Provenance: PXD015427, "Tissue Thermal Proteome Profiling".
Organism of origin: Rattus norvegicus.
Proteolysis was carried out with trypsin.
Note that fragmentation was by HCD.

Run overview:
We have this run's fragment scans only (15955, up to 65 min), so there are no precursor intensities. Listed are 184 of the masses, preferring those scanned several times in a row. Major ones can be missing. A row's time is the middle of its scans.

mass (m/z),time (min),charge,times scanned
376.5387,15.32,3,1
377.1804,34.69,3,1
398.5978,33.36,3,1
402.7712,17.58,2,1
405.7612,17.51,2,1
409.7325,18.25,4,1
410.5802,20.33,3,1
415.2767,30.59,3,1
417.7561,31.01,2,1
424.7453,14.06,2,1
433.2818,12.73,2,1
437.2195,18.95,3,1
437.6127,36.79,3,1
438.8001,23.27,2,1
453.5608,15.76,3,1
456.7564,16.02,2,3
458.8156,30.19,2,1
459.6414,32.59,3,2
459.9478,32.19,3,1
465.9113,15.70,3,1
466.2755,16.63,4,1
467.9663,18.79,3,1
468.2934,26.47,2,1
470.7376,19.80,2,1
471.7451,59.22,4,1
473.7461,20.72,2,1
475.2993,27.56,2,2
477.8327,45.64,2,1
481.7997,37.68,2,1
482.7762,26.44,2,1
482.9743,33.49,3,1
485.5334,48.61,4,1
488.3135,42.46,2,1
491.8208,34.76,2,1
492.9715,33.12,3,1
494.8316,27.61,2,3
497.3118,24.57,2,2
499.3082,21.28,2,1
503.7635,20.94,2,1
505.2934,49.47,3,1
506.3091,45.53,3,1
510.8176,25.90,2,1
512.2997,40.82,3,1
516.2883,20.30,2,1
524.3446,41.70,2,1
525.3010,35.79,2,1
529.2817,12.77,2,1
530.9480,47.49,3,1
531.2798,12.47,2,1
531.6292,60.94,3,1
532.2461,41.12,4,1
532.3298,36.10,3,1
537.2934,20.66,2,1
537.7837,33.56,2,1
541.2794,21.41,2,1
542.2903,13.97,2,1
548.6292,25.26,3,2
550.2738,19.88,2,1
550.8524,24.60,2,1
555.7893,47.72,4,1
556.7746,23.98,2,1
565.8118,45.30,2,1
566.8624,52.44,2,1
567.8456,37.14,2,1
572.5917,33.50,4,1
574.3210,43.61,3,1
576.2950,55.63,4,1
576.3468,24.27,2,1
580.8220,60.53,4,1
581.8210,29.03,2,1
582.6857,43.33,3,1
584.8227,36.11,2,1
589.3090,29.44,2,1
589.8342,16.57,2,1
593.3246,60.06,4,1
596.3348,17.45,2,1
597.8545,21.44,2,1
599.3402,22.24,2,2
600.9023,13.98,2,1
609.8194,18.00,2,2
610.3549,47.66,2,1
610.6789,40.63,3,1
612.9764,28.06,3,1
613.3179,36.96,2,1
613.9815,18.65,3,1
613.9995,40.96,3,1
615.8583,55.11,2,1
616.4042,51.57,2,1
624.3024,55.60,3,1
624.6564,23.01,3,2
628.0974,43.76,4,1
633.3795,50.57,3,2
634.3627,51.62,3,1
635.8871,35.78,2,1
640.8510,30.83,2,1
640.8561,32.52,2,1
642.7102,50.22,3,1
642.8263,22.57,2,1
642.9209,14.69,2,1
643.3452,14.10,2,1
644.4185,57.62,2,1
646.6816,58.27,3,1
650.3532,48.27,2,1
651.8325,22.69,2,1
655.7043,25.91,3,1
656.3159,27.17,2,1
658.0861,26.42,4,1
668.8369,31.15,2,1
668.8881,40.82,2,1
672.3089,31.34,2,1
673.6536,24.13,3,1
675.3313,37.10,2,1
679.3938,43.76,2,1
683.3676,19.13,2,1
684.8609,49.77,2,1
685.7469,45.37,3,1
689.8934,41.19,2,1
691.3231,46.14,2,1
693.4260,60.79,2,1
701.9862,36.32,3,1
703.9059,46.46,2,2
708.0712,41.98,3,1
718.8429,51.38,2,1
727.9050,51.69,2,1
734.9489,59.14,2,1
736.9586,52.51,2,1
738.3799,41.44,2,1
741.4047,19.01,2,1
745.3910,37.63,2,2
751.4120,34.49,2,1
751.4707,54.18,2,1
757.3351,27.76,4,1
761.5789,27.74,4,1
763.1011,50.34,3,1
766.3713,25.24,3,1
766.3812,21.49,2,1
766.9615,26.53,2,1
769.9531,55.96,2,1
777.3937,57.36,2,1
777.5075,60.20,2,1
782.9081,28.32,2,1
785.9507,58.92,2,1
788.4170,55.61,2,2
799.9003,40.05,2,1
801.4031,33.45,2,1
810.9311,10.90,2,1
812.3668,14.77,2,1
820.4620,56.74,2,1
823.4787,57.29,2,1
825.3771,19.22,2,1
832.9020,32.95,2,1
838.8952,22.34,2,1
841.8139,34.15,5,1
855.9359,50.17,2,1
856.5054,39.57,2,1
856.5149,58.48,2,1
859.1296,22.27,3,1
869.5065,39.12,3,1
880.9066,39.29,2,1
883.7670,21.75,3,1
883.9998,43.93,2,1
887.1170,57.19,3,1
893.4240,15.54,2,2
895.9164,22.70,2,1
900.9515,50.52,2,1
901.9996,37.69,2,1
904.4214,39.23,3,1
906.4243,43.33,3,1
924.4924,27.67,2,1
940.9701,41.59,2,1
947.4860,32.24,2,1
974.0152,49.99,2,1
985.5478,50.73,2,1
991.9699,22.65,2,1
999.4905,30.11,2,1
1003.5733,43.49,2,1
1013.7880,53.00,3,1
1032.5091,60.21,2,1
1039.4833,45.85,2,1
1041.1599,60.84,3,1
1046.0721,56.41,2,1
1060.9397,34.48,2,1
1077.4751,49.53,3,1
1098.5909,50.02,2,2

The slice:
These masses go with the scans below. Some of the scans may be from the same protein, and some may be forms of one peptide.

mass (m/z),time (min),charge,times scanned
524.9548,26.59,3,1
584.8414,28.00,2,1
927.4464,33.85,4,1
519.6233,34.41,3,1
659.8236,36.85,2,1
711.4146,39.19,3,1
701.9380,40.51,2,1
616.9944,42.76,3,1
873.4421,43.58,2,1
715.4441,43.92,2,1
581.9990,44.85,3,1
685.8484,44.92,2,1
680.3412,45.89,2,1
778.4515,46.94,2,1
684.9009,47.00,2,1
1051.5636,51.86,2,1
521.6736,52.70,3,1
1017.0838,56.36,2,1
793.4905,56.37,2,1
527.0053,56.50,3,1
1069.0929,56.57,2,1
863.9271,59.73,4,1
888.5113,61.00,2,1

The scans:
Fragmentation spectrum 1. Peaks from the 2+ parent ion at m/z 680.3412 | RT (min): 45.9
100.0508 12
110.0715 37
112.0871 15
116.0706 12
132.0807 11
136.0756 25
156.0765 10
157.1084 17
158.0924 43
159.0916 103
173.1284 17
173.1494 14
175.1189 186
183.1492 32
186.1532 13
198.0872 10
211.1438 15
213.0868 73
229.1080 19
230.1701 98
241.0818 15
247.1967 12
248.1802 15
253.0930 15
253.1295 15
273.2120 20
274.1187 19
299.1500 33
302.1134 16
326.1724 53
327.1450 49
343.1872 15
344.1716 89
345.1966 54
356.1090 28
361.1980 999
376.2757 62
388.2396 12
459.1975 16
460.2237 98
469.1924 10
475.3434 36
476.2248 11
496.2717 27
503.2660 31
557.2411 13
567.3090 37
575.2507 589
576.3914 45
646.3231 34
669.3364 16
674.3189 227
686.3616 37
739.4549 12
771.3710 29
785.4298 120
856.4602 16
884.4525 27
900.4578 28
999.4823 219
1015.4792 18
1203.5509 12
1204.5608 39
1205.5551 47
Peaks accounted for:
- y2, 361.1980
- b3, 575.2507
- b4, 674.3189
- b7, 999.4823
- y1, 175.1189
- y6, 785.4298
- imm(W), 159.0916
- cleaved tag, 230.1701
- b2, 460.2237
- y2-NH3, 344.1716
- b1, 345.1966
- int PLD, 326.1724
- y1-NH3, 158.0924
- y5, 686.3616
- a4, 646.3231
- int PL-CO, 183.1492
- b5, 771.3710
- y7, 900.4578
- b6, 884.4525
- int DW-CO, 274.1187
- y8, 1015.4792
- y1-H2O, 157.1084
- y5-NH3, 669.3364
- a6, 856.4602
- int DW, 302.1134
- y3-NH3, 459.1975
- y2-H2O, 343.1872
- imm(R-NH3), 112.0871
- int PL, 211.1438
- b3-H2O, 557.2411
- y3, 476.2248
Match: (tmt)-DDDVPLDWR
Match confidence: 99%

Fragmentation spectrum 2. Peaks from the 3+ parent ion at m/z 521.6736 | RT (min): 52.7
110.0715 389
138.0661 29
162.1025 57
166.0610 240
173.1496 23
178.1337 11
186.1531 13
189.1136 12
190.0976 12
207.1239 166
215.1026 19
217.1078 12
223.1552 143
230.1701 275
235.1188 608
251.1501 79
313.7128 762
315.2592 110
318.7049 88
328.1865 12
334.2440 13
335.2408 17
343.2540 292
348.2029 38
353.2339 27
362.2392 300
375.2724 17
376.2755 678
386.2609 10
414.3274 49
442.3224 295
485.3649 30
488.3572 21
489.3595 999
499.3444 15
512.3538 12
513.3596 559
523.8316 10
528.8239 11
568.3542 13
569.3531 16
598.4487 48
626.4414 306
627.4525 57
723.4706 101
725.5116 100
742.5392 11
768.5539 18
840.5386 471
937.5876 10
Peaks accounted for:
- y2, 489.3595
- y3++, 313.7128
- y1, 376.2755
- int PH, 235.1188
- b3, 513.3596
- b6, 840.5386
- imm(H), 110.0715
- b4, 626.4414
- y4++, 362.2392
- b2, 442.3224
- b1, 343.2540
- cleaved tag, 230.1701
- int PH-CO, 207.1239
- int HI-CO, 223.1552
- a1, 315.2592
- y4, 723.4706
- b5, 725.5116
- int HI, 251.1501
- a2, 414.3274
- a4, 598.4487
- int PHI, 348.2029
- a3, 485.3649
- int VD, 215.1026
- int IVD, 328.1865
- b8-H2O++, 528.8239
- b7, 937.5876
Match: (tmt)-LVAIVDPHIK(tmt)
Match confidence: 99%

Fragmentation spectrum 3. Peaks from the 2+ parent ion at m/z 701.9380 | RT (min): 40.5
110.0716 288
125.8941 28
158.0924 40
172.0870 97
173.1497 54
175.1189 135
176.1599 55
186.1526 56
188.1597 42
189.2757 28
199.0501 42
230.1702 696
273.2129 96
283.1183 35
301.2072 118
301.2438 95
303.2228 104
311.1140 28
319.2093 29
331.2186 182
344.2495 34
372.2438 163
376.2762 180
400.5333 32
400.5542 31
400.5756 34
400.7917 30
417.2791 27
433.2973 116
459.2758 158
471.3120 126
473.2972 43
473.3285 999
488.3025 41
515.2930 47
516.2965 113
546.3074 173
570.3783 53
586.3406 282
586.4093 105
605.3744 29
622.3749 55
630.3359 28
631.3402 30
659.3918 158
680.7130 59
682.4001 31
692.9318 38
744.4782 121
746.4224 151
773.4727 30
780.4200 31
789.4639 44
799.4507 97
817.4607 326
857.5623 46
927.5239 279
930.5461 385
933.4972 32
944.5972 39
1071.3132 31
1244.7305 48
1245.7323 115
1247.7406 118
Peaks accounted for:
- y2, 473.3285
- cleaved tag, 230.1702
- b7, 930.5461
- b6, 817.4607
- b1, 331.2186
- y1, 376.2762
- b3, 546.3074
- b2, 459.2758
- b4, 659.3918
- b5, 746.4224
- y5, 744.4782
- y3, 586.4093
- a1, 303.2228
- b6-H2O, 799.4507
- y6, 857.5623
- a6, 789.4639
- y7, 944.5972
- precursor-H2O++, 692.9318
Match: (tmt)-TQSLSALPK(tmt)
Match confidence: 99%

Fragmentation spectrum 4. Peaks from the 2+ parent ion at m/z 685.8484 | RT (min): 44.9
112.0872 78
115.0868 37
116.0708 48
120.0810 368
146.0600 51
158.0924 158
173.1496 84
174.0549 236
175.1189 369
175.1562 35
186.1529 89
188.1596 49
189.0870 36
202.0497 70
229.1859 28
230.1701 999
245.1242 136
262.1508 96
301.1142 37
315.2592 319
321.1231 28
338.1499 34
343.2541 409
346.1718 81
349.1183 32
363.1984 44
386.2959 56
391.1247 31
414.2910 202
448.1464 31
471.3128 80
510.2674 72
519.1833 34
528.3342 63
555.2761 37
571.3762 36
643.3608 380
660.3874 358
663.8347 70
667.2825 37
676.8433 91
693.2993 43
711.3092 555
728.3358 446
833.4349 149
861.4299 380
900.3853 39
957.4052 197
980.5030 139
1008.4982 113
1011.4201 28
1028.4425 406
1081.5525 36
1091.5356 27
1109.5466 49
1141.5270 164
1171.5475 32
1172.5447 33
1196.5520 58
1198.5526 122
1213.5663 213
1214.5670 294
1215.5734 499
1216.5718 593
Peaks accounted for:
- cleaved tag, 230.1701
- y5-NH3, 711.3092
- y5, 728.3358
- b1, 343.2541
- y9, 1028.4425
- b5, 643.3608
- b6, 861.4299
- y1, 175.1189
- imm(F), 120.0810
- a1, 315.2592
- b2, 414.2910
- y8, 957.4052
- y1-NH3, 158.0924
- a6, 833.4349
- a7, 980.5030
- y2-NH3, 245.1242
- b7, 1008.4982
- y2, 262.1508
- precursor-H2O++, 676.8433
- y3-NH3, 346.1718
- b3, 471.3128
- imm(R-NH3), 112.0872
- y4, 510.2674
- b4, 528.3342
- a2, 386.2959
- b8, 1109.5466
- y3, 363.1984
- y7, 900.3853
- int AGGD, 301.1142
- a8, 1081.5525
- int TS, 189.0870
- int GDW(diox), 391.1247
- int GGDW(diox), 448.1464
- y9-NH3, 1011.4201
- b8-H2O, 1091.5356
Match: (tmt)-LAGGDW(diox)FTSR
Match confidence: 90%

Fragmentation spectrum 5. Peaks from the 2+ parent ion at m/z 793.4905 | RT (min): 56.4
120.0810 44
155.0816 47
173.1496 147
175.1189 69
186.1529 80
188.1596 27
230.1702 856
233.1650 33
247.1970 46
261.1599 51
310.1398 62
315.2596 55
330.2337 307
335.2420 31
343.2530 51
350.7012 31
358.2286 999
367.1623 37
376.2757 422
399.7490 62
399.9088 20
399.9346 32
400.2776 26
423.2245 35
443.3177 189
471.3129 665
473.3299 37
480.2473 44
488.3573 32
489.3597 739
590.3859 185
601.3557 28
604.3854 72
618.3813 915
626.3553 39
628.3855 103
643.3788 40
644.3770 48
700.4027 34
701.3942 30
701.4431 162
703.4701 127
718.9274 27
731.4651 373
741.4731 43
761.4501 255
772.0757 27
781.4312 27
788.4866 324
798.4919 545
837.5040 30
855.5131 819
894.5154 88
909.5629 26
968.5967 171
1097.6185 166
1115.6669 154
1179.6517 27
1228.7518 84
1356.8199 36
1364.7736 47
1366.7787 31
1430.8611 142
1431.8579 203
Peaks accounted for:
- b1, 358.2286
- b3, 618.3813
- cleaved tag, 230.1702
- y6, 855.5131
- y2, 489.3597
- b2, 471.3129
- y5, 798.4919
- y1, 376.2757
- b4, 731.4651
- b5, 788.4866
- a1, 330.2337
- a2, 443.3177
- a3, 590.3859
- y7, 968.5967
- b8, 1097.6185
- y4, 701.4431
- y8, 1115.6669
- a4, 703.4701
- y9, 1228.7518
- y3, 604.3854
- int PPD, 310.1398
- y5++, 399.7490
- int IF, 261.1599
- int GP, 155.0816
- imm(F), 120.0810
- int GPPD, 367.1623
- int PPDI, 423.2245
- int IF-CO, 233.1650
- y6-H2O, 837.5040
- b3-NH3, 601.3557
Match: (tmt)-QIFIGPPDIK(tmt)
Match confidence: 99%

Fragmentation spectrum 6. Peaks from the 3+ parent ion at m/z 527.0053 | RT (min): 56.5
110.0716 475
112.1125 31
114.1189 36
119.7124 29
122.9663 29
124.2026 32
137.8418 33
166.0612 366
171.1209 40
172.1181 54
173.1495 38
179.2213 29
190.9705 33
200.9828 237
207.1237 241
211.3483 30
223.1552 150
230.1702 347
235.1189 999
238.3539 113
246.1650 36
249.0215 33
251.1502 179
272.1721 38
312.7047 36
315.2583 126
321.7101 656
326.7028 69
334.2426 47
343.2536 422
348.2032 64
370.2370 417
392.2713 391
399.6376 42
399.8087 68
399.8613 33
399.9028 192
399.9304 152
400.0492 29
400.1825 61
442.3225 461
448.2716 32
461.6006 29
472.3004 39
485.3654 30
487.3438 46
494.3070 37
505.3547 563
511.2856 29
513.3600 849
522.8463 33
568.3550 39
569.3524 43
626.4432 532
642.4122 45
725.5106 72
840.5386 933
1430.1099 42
Peaks accounted for: -
Match: unknown

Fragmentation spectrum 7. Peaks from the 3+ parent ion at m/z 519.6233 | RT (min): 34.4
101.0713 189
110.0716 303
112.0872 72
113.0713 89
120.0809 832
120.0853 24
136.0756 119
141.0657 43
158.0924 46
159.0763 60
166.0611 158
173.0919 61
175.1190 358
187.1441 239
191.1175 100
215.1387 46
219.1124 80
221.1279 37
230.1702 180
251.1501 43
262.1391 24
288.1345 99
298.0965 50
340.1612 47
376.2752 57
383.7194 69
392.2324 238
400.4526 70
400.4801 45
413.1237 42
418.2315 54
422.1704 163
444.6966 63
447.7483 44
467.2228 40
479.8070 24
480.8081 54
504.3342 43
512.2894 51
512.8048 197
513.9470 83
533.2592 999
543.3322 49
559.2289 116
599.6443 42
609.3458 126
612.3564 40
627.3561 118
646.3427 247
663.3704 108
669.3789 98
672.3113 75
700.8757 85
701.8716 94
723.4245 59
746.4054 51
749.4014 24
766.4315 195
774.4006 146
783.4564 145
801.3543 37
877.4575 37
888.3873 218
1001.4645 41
Peaks accounted for:
- b3, 533.2592
- y1, 175.1190
- b4, 646.3427
- y7++, 392.2324
- y9++, 512.8048
- y7-NH3, 766.4315
- imm(Q), 101.0713
- cleaved tag, 230.1702
- b5, 774.4006
- y7, 783.4564
- int PGNALR, 609.3458
- y6-NH3, 669.3789
- precursor-NH3+++, 513.9470
- imm(R-NH3), 112.0872
- y7-NH3++, 383.7194
- b2, 418.2315
- a5, 746.4054
- int PGNA, 340.1612
- y1-NH3, 158.0924
- y8-NH3++, 447.7483
- y5-NH3, 612.3564
Match: (tmt)-GMDLQPGNALRR
Match confidence: 90%

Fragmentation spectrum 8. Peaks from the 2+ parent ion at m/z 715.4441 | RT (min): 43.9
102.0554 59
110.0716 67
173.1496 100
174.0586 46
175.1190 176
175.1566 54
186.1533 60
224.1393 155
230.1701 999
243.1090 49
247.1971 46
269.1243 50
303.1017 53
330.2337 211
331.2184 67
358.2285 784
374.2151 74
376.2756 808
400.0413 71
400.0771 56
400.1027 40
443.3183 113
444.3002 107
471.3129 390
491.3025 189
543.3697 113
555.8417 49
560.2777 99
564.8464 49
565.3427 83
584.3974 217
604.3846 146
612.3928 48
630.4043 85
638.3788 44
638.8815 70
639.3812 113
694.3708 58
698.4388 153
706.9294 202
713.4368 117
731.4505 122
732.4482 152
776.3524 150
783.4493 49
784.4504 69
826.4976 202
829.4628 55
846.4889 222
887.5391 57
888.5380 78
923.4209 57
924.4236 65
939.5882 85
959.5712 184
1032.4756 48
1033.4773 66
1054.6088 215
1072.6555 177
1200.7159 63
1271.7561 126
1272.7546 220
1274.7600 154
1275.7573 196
Peaks accounted for:
- cleaved tag, 230.1701
- y1, 376.2756
- b1, 358.2285
- b2, 471.3129
- y5, 846.4889
- b3, 584.3974
- b7, 1054.6088
- a1, 330.2337
- precursor-NH3++, 706.9294
- b5, 826.4976
- y2, 491.3025
- y6, 959.5712
- y7, 1072.6555
- b4, 698.4388
- y4, 732.4482
- y3, 604.3846
- a2, 443.3183
- b6, 939.5882
- y5-NH3, 829.4628
- int NQ, 243.1090
Match: (tmt)-QILNQIDK(tmt)
Match confidence: 99%

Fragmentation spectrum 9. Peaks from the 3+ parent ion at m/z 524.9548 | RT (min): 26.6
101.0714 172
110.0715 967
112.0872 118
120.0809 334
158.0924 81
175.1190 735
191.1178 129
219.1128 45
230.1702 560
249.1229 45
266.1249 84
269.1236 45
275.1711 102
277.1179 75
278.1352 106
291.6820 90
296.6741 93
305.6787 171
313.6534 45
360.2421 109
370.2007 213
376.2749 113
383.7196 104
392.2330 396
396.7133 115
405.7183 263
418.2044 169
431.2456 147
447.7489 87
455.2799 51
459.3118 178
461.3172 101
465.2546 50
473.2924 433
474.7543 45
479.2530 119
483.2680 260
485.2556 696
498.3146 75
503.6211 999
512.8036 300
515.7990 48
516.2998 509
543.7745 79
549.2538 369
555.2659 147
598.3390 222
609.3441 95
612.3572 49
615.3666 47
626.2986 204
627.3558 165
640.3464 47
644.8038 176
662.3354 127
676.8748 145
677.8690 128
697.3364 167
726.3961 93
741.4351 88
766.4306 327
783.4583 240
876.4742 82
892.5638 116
Compared with scan 7, the neutral mass is about 15.99 Da heavier. Shared peaks include scan 7's y1, y7, y7++ and y9++. Shifted by that mass: scan 7's b3 to 549.2538, b4 to 662.3354.
Peaks accounted for:
- precursor-CH4SO+++, 503.6211
- y1, 175.1190
- b3-CH4SO, 485.2556
- cleaved tag, 230.1702
- y7++, 392.2330
- b3, 549.2538
- y7-NH3, 766.4306
- y9++, 512.8036
- y7, 783.4583
- b4-CH4SO, 598.3390
- imm(Q), 101.0714
- b4, 662.3354
- imm(R-NH3), 112.0872
- y7-NH3++, 383.7196
- int PGNALR, 609.3441
- b5-CH4SO, 726.3961
- y8-NH3++, 447.7489
- y1-NH3, 158.0924
- y4-NH3, 498.3146
- y5-NH3, 612.3572
- int PGN, 269.1236
Match: (tmt)-GM(ox)DLQPGNALRR
Match confidence: 90%

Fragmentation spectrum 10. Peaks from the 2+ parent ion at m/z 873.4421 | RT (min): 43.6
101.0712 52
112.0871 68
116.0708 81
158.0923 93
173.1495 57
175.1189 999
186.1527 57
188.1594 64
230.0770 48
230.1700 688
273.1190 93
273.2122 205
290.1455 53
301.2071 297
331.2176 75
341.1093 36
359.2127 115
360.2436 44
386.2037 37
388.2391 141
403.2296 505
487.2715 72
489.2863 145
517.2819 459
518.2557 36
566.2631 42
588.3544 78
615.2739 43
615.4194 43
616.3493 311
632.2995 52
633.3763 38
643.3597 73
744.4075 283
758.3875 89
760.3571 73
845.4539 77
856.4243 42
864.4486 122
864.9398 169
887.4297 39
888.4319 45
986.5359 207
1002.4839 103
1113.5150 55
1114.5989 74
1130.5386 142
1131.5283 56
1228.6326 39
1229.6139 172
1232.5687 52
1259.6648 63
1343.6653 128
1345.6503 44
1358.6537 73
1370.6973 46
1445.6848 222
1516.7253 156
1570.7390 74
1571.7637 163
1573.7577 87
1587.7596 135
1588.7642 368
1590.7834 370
Peaks accounted for:
- y1, 175.1189
- cleaved tag, 230.1700
- y3, 403.2296
- b3, 517.2819
- b4, 616.3493
- b1, 301.2071
- b5, 744.4075
- y12, 1445.6848
- b7, 986.5359
- a1, 273.2122
- y10, 1229.6139
- precursor-NH3++, 864.9398
- b12, 1571.7637
- a3, 489.2863
- y9, 1130.5386
- b2, 388.2391
- b10, 1343.6653
- precursor-H2O++, 864.4486
- y8, 1002.4839
- y1-NH3, 158.0923
- y2-NH3, 273.1190
- a4, 588.3544
- b8, 1114.5989
- y6, 760.3571
- y11, 1358.6537
- imm(R-NH3), 112.0871
- y9-NH3, 1113.5150
- y2, 290.1455
- imm(Q), 101.0712
- y5, 632.2995
- int ND, 230.0770
- a2, 360.2436
- y5-NH3, 615.2739
- b6-NH3, 856.4243
- b9, 1228.6326
- y3-NH3, 386.2037
- y4, 518.2557
Match: (tmt)-ASEVQELQNDLDR
Match confidence: 90%

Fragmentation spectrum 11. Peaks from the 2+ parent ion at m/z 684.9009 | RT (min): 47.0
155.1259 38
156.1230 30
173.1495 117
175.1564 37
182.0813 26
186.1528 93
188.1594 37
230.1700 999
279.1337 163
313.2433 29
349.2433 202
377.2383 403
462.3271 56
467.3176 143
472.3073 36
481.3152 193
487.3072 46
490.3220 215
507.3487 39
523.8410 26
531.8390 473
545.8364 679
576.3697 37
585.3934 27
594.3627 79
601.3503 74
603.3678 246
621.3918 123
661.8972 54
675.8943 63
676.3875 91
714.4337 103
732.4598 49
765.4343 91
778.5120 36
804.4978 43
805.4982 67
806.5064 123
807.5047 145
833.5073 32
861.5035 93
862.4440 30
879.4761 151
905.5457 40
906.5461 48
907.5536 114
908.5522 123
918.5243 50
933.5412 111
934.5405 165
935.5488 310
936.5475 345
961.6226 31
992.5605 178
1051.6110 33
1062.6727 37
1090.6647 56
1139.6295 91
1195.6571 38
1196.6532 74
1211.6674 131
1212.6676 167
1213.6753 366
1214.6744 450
Peaks accounted for:
- cleaved tag, 230.1700
- b5++, 545.8364
- b1, 377.2383
- b2, 490.3220
- a1, 349.2433
- b4++, 481.3152
- y6, 992.5605
- y2, 279.1337
- y5, 879.4761
- int LNK(tmt)E, 714.4337
- precursor-NH3++, 676.3875
- y4, 765.4343
- b6++, 594.3627
- int NK(tmt)E, 601.3503
- precursor-H2O++, 675.8943
- b5, 1090.6647
- a2, 462.3271
- a5, 1062.6727
- a3, 576.3697
- b2-H2O, 472.3073
- b4, 961.6226
- y5-NH3, 862.4440
- int LNK(tmt), 585.3934
- y1, 182.0813
Match: (tmt)-FLNK(tmt)EPY
Match confidence: 95%

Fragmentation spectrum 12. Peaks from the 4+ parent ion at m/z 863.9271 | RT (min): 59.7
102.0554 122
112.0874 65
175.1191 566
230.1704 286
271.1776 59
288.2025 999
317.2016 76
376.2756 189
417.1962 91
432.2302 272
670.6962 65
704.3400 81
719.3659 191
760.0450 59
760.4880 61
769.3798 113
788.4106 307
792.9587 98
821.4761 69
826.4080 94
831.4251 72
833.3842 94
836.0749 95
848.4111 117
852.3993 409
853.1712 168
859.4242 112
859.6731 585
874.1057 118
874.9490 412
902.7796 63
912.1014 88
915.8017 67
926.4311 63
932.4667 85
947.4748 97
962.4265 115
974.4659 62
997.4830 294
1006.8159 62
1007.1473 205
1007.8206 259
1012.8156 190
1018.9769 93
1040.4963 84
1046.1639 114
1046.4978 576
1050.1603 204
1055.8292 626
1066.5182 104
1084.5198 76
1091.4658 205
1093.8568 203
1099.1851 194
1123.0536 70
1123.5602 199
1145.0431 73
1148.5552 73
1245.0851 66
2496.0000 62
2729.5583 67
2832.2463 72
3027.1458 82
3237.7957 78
Peaks accounted for:
- y2, 288.2025
- precursor-NH3++++ isotope, 859.6731
- y1, 175.1191
- y16++, 874.9490
- b13++, 852.3993
- cleaved tag, 230.1704
- b2, 432.2302
- b8, 1091.4658
- y20-NH3++ isotope, 1123.5602
- y7, 719.3659
- imm(E), 102.0554
- y8, 848.4111
- b7, 962.4265
- precursor-NH3++++, 859.4242
- y9, 947.4748
- b6, 833.3842
- int SSEL, 417.1962
- y17++, 932.4667
- b5, 704.3400
- b1, 317.2016
- y20-NH3++, 1123.0536
- imm(R-NH3), 112.0874
- y2-NH3, 271.1776
Match: (tmt)-SDGTNEEEVIREDFQGLRAEVEAGSSELR at M+1
Match confidence: 90%

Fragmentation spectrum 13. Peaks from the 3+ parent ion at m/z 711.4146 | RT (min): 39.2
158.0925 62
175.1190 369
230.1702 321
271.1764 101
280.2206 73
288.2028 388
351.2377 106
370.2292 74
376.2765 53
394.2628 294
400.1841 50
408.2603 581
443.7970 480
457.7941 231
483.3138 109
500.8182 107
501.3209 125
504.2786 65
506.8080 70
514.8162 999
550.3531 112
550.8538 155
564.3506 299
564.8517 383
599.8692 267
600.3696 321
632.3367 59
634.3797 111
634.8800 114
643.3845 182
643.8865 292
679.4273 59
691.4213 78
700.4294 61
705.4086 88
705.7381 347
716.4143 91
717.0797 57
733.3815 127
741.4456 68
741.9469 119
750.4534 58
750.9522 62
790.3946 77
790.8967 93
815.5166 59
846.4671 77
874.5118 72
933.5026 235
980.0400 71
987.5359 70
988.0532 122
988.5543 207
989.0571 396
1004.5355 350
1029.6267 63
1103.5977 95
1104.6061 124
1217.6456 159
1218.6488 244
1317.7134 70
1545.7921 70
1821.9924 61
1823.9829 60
Peaks accounted for: -
Match: no reliable match

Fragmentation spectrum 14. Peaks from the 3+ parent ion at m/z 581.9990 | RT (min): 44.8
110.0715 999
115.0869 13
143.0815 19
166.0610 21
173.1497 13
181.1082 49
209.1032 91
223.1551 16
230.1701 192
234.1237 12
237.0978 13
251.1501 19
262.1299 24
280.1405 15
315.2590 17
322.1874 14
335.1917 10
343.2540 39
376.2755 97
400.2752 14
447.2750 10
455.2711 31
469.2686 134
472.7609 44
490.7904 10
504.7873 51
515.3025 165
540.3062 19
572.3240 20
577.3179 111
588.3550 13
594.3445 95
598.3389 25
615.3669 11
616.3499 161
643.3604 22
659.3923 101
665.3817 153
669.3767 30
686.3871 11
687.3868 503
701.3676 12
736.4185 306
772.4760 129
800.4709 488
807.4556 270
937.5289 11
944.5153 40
Peaks accounted for:
- imm(H), 110.0715
- b5, 687.3868
- b6, 800.4709
- y4, 736.4185
- y5, 807.4556
- cleaved tag, 230.1701
- b3, 515.3025
- b4, 616.3499
- y3, 665.3817
- b7++, 469.2686
- a6, 772.4760
- y2-NH3, 577.3179
- a5, 659.3923
- y1, 376.2755
- y2, 594.3445
- int HA, 209.1032
- b8++, 504.7873
- int HA-CO, 181.1082
- y6++, 472.7609
- y6, 944.5153
- b1, 343.2540
- b5-H2O, 669.3767
- b4-H2O, 598.3389
- int LH, 251.1501
- int AA, 143.0815
- b9++, 540.3062
- a1, 315.2590
- int LH-CO, 223.1551
- int HAA, 280.1405
- int ALH, 322.1874
- b2, 400.2752
- int AA-CO, 115.0869
- a4, 588.3550
- y11++, 701.3676
- b7, 937.5289
Match: (tmt)-LGDTALHAAAW(diox)K(tmt)
Match confidence: 90%

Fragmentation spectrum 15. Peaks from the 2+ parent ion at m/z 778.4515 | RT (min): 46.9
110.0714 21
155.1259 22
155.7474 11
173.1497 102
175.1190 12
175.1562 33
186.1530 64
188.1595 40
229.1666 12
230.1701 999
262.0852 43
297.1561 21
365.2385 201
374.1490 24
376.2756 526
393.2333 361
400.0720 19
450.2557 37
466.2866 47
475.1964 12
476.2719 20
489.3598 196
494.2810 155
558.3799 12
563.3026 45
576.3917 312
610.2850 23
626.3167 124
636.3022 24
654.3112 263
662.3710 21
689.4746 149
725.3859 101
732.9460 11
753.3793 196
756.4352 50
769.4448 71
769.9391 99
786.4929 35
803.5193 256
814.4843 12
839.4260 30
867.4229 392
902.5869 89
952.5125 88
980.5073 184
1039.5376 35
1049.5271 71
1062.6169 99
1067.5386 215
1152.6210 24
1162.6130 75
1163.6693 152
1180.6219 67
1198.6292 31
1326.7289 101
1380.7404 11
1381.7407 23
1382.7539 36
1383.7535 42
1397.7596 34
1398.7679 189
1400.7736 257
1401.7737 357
Peaks accounted for:
- cleaved tag, 230.1701
- y1, 376.2756
- b5, 867.4229
- b1, 393.2333
- y3, 576.3917
- b3, 654.3112
- y5, 803.5193
- b7, 1067.5386
- a1, 365.2385
- y2, 489.3598
- b4, 753.3793
- b6, 980.5073
- b2, 494.2810
- y8, 1163.6693
- y4, 689.4746
- a3, 626.3167
- a4, 725.3859
- precursor-NH3++, 769.9391
- y7, 1062.6169
- y6, 902.5869
- a6, 952.5125
- b8-H2O, 1162.6130
- precursor-H2O++, 769.4448
- b7-H2O, 1049.5271
- b8, 1180.6219
- a2, 466.2866
- int TC(cam), 262.0852
- y5-NH3, 786.4929
- a7, 1039.5376
- a5, 839.4260
- a8, 1152.6210
- b3-H2O, 636.3022
- int C(cam)VN, 374.1490
- b2-H2O, 476.2719
- y3-H2O, 558.3799
- int TC(cam)VN, 475.1964
Match: (tmt)-YTC(cam)VNLSIK(tmt)
Match confidence: 99%

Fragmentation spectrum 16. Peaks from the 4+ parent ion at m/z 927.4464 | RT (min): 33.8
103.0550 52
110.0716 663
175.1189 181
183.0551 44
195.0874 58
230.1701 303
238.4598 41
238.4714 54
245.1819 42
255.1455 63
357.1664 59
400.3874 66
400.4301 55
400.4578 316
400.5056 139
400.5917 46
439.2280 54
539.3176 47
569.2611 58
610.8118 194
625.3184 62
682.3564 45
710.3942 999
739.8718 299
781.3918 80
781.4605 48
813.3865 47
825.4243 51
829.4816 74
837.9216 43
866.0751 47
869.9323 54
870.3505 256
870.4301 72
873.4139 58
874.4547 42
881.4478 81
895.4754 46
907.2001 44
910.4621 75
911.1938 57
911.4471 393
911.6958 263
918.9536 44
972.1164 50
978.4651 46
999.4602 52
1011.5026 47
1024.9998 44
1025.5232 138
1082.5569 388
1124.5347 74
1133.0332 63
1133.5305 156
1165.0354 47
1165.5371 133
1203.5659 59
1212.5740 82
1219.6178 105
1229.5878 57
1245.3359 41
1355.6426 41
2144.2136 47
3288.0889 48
Peaks accounted for:
- y6, 710.3942
- imm(H), 110.0716
- precursor-CH4SO++++ isotope, 911.4471
- y10, 1082.5569
- cleaved tag, 230.1701
- b9++, 739.8718
- precursor-CH4SO++++ 2nd isotope, 911.6958
- y1, 175.1189
- b17++ isotope, 1165.5371
- y11, 1219.6178
- b11++ isotope, 870.4301
- y2-NH3, 255.1455
- int HG, 195.0874
- precursor-CH4SO++++, 911.1938
- b11++, 869.9323
- int PNLN, 439.2280
- b24+++, 999.4602
- y7, 825.4243
- b17++, 1165.0354
- b10++, 813.3865
- b8++, 682.3564
Match: (tmt)-STSENK(tmt)EEDM(ox)LSGTETDASHGLSDPNLNPR at M+1
Match confidence: 90%

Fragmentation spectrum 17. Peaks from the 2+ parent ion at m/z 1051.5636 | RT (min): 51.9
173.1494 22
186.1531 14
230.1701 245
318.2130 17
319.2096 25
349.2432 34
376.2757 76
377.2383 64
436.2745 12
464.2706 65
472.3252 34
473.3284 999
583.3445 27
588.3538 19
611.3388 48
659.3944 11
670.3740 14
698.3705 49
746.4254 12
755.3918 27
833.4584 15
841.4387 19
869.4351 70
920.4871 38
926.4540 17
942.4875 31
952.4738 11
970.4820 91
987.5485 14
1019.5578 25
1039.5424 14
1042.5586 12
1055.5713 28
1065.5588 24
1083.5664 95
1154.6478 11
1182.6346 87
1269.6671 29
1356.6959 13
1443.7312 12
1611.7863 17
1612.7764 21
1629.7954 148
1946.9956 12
Peaks accounted for:
- y2, 473.3284
- cleaved tag, 230.1701
- b14, 1629.7954
- b8, 1083.5664
- b7, 970.4820
- b9, 1182.6346
- y1, 376.2757
- b6, 869.4351
- b2, 464.2706
- b1, 377.2383
- b4, 698.3705
- b3, 611.3388
- y7, 920.4871
- a1, 349.2432
- a7, 942.4875
- b10, 1269.6671
- a8, 1055.5713
- a3, 583.3445
- b5, 755.3918
- y8, 1019.5578
- b8-H2O, 1065.5588
- b14-NH3, 1612.7764
- a6, 841.4387
- y3, 588.3538
- b14-H2O, 1611.7863
- y6, 833.4584
- a4, 670.3740
- b11, 1356.6959
- precursor-H2O++, 1042.5586
- a2, 436.2745
- b12, 1443.7312
- y5, 746.4254
- b7-H2O, 952.4738
- y4, 659.3944
- a9, 1154.6478
Match: (tmt)-FSFSGNTLVSSSADPK(tmt)
Match confidence: 99%

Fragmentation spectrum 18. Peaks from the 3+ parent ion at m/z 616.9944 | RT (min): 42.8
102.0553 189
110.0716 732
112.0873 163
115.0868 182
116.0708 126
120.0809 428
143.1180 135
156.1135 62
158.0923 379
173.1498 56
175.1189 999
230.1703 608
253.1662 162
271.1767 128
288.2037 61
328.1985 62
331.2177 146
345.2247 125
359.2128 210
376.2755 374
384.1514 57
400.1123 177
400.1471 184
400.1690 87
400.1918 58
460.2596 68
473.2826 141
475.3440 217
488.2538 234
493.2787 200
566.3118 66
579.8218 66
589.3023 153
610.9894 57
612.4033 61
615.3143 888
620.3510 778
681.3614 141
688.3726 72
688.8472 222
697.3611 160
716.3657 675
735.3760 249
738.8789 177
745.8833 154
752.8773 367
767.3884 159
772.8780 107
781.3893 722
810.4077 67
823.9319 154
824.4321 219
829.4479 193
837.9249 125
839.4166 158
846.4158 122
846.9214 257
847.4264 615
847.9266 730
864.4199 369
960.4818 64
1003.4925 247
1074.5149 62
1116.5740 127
Peaks accounted for:
- y1, 175.1189
- b8++, 615.3143
- y5, 620.3510
- b11++, 781.3893
- b4, 716.3657
- cleaved tag, 230.1703
- imm(F), 120.0809
- y1-NH3, 158.0923
- y7, 864.4199
- b10++, 752.8773
- y6, 735.3760
- y8-NH3, 1003.4925
- b2, 488.2538
- b9++, 688.8472
- b1, 359.2128
- b6++, 493.2787
- b5, 829.4479
- imm(E), 102.0553
- imm(R-NH3), 112.0873
- y12++, 745.8833
- a3, 589.3023
- a1, 331.2177
- y4, 473.2826
- y11++, 681.3614
- y2-NH3, 271.1767
- y9-NH3, 1116.5740
- y3, 345.2247
- b12++, 837.9249
- y7-H2O, 846.4158
- b11-NH3++, 772.8780
- a4, 688.3726
- a2, 460.2596
- y3-NH3, 328.1985
- y2, 288.2037
- precursor-H2O+++, 610.9894
Match: (tmt)-EEEVIREDFQGLR
Match confidence: 99%

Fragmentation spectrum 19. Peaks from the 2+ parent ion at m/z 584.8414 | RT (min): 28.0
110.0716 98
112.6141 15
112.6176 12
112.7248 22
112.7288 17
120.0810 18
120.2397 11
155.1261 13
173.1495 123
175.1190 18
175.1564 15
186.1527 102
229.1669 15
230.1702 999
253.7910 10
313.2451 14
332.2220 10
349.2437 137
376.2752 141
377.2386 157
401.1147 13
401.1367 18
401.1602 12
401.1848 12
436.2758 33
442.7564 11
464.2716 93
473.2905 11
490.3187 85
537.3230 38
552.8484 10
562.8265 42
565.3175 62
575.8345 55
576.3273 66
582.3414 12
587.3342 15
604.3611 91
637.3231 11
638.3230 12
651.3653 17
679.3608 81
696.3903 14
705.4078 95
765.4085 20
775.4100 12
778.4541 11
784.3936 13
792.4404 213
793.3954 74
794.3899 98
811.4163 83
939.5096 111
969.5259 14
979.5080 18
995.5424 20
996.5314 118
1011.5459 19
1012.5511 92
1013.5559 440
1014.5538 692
Peaks accounted for:
- cleaved tag, 230.1702
- y7, 792.4404
- b1, 377.2386
- y1, 376.2752
- a1, 349.2437
- y6, 705.4078
- b2, 464.2716
- y5, 604.3611
- y3, 490.3187
- b5, 679.3608
- precursor-NH3++, 576.3273
- b3, 565.3175
- precursor-H2O++, 575.8345
- a3, 537.3230
- a2, 436.2758
- imm(F), 120.0810
- a5, 651.3653
- y5-NH3, 587.3342
- y7-NH3, 775.4100
- y3-NH3, 473.2905
Match: (tmt)-FSTGGGGK(tmt)
Match confidence: 75%
Other candidates: another sequence or form [25%]

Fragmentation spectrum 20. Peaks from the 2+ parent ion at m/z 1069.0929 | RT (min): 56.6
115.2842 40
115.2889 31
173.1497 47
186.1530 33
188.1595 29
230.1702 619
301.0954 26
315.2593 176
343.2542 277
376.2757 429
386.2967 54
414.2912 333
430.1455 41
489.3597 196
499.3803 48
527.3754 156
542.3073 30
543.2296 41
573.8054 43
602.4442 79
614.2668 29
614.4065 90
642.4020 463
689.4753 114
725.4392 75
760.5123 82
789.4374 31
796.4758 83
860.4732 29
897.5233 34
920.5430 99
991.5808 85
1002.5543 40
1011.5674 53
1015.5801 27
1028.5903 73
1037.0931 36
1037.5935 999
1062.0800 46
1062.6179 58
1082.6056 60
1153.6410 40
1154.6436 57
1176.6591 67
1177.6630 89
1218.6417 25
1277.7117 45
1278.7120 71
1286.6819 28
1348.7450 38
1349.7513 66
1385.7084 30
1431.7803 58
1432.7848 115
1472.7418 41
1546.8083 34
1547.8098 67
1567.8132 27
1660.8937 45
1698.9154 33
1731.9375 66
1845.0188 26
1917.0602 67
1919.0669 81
Peaks accounted for:
- cleaved tag, 230.1702
- b4, 642.4020
- y1, 376.2757
- b2, 414.2912
- b1, 343.2542
- y2, 489.3597
- a1, 315.2593
- b3, 527.3754
- y4, 689.4753
- y6, 920.5430
- a4, 614.4065
- y9 isotope, 1177.6630
- y7, 991.5808
- b6-CH4SO, 796.4758
- y5, 760.5123
- y3, 602.4442
- b5-CH4SO, 725.4392
- y9, 1176.6591
- b9-CH4SO, 1082.6056
- y12-CH4SO, 1431.7803
- y8, 1062.6179
- b10-CH4SO isotope, 1154.6436
- a2, 386.2967
- b8-CH4SO, 1011.5674
- a3, 499.3803
- y10, 1277.7117
- b10-CH4SO, 1153.6410
- y11, 1348.7450
- precursor-CH4SO++, 1037.0931
- b7-CH4SO, 897.5233
- y13-CH4SO, 1546.8083
- b5, 789.4374
- b6, 860.4732
Match: (tmt)-LALDM(ox)ATNAAC(cam)ASLLK(tmt)
Match confidence: 99%

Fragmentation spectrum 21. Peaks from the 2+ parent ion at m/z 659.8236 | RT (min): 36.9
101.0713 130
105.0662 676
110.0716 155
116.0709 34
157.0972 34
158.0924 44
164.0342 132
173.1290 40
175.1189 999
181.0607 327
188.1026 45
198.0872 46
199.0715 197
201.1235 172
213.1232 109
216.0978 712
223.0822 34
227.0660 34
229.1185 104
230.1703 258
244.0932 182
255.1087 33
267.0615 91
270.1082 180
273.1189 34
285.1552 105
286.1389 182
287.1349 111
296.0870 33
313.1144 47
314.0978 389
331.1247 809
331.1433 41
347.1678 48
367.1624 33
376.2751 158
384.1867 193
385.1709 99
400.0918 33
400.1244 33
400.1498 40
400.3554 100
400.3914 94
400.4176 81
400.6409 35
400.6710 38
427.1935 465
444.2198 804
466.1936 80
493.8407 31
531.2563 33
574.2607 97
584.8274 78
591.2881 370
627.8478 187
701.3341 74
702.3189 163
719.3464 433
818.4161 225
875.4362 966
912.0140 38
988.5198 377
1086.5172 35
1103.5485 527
Peaks accounted for:
- y1, 175.1189
- b3, 331.1247
- y4, 444.2198
- b2, 216.0978
- y10, 1103.5485
- y4-NH3, 427.1935
- y6, 719.3464
- b3-NH3, 314.0978
- y9, 988.5198
- y5, 591.2881
- y7, 818.4161
- b2-NH3, 199.0715
- int QD, 244.0932
- int DLG, 286.1389
- int PGD, 270.1082
- int DL-CO, 201.1235
- y6-NH3, 702.3189
- imm(Q), 101.0713
- int GVQ, 285.1552
- int DL, 229.1185
- y5-NH3, 574.2607
- y6-H2O, 701.3341
- y3, 347.1678
- b3-H2O, 313.1144
- b2-H2O, 198.0872
- a2, 188.1026
- y1-NH3, 158.0924
- y10-NH3, 1086.5172
- int GV, 157.0972
- y2-NH3, 273.1189
Match: SQDLGVQFPGDR
Match confidence: 99%

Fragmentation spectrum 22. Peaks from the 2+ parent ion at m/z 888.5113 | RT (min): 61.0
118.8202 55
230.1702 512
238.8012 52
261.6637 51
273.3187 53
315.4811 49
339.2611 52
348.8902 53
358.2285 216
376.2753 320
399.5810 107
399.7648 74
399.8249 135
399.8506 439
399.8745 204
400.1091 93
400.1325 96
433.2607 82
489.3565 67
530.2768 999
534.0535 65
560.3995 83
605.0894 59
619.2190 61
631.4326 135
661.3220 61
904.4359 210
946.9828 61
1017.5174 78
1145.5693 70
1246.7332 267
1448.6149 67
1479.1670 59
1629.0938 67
Peaks accounted for:
- b3, 530.2768
- cleaved tag, 230.1702
- y1, 376.2753
- y10, 1246.7332
- b1, 358.2285
- b7, 904.4359
- y4, 631.4326
- y3, 560.3995
- b8, 1017.5174
- b9, 1145.5693
- y2, 489.3565
- b4, 661.3220
Match: (tmt)-QGN(deam)MTAALQAALK(tmt)
Match confidence: 98%

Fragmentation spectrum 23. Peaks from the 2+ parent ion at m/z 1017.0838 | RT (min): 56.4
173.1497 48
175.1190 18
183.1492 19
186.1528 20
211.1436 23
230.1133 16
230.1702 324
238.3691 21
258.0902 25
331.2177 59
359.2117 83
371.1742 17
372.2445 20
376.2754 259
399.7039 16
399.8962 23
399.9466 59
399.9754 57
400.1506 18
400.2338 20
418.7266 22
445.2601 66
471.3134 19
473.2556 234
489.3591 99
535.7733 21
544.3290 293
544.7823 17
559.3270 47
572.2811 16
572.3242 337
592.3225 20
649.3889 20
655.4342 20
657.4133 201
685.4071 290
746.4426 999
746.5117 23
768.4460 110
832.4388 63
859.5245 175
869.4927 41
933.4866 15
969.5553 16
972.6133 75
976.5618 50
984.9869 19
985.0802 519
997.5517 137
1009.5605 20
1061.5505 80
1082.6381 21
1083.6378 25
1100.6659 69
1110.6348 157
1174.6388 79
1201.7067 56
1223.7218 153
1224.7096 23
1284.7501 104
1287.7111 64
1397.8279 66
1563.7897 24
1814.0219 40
Peaks accounted for:
- y4, 746.4426
- precursor-CH4SO++, 985.0802
- b3, 572.3242
- cleaved tag, 230.1702
- a3, 544.3290
- b4, 685.4071
- y1, 376.2754
- b2, 473.2556
- a4, 657.4133
- y5, 859.5245
- b8-CH4SO, 1110.6348
- b9-CH4SO, 1223.7218
- b7-CH4SO, 997.5517
- b5-CH4SO, 768.4460
- y9-CH4SO, 1284.7501
- y2, 489.3591
- b1, 359.2117
- b7, 1061.5505
- b8, 1174.6388
- y6, 972.6133
- y7, 1100.6659
- y10-CH4SO, 1397.8279
- a2, 445.2601
- b9, 1287.7111
- b5, 832.4388
- a1, 331.2177
- y8, 1201.7067
- b6-CH4SO, 869.4927
- int PC(cam), 258.0902
- y7-NH3, 1083.6378
- int LP, 211.1436
- y3, 649.3889
- int LP-CO, 183.1492
- int LPC(cam), 371.1742
- int TQ, 230.1133
- b6, 933.4866
Match: (tmt)-ENVIM(ox)TQILPC(cam)IK(tmt)
Match confidence: 99%

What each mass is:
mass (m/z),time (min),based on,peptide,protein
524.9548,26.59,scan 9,(tmt)-GM(ox)DLQPGNALRR,Lrrc47
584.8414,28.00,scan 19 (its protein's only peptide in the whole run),(tmt)-FSTGGGGK(tmt) (uncertain),"Cpa4, if the peptide is right (rests on one peptide)"
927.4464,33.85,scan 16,(tmt)-STSENK(tmt)EEDM(ox)LSGTETDASHGLSDPNLNPR at M+1,Lrrc47
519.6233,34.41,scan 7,(tmt)-GMDLQPGNALRR,Lrrc47
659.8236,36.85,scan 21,SQDLGVQFPGDR,Cic
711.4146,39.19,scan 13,not assigned,-
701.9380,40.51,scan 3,(tmt)-TQSLSALPK(tmt),Cic
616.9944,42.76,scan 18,(tmt)-EEEVIREDFQGLR,Gsdmd
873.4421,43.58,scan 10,(tmt)-ASEVQELQNDLDR,Eps15l1
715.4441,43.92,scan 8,(tmt)-QILNQIDK(tmt),Ahsg
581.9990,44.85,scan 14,(tmt)-LGDTALHAAAW(diox)K(tmt),Ostf1
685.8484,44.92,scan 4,(tmt)-LAGGDW(diox)FTSR,Ppp2r1a
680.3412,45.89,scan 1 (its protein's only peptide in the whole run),(tmt)-DDDVPLDWR,Papss2 (rests on one peptide)
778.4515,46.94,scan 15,(tmt)-YTC(cam)VNLSIK(tmt),Gsdmd
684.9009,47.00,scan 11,(tmt)-FLNK(tmt)EPY,Ctsa
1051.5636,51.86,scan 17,(tmt)-FSFSGNTLVSSSADPK(tmt),Ganab
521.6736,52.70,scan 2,(tmt)-LVAIVDPHIK(tmt),Ganab
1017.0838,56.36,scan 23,(tmt)-ENVIM(ox)TQILPC(cam)IK(tmt),Ppp2r1a
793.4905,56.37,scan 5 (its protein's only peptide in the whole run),(tmt)-QIFIGPPDIK(tmt),Afg3l2 (rests on one peptide)
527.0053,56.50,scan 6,not assigned,-
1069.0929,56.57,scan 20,(tmt)-LALDM(ox)ATNAAC(cam)ASLLK(tmt),Ostf1
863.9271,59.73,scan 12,(tmt)-SDGTNEEEVIREDFQGLRAEVEAGSSELR at M+1,Gsdmd
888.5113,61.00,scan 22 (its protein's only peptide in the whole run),(tmt)-QGN(deam)MTAALQAALK(tmt),Arpc5 (rests on one peptide)

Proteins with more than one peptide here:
- Scans 2 and 17: 2 peptides of Glucosidase II alpha subunit (Ganab, D3ZAN3). These scans cover residues 485-494 and 887-902 of its 966 residues.
- Scans 3 and 21: 2 peptides of Protein capicua homolog (Cic, A0A8I6APH0). These scans cover residues 224-235 and 1077-1085 of its 2513 residues.
- Scans 4 and 23: 2 peptides of Protein phosphatase 2 scaffold subunit A alpha (Ppp2r1a, A0ABK0M661). These scans cover residues 135-144 and 319-331 of its 593 residues.
- Scans 7, 9 and 16: 2 peptides of Leucine rich repeat containing 47 (Lrrc47, F1LT49). These scans cover residues 362-373 and 528-557 of its 601 residues.
- Scans 12, 15 and 18: 3 peptides of Gasdermin domain containing 1 (Predicted), isoform CRA_a (Gsdmd, A6HS22). These scans cover residues 55-63 and 276-304 of its 488 residues.
- Scans 14 and 20: 2 peptides of Osteoclast-stimulating factor 1 (Ostf1, Q6P686). These scans cover residues 139-150 and 175-190 of its 214 residues.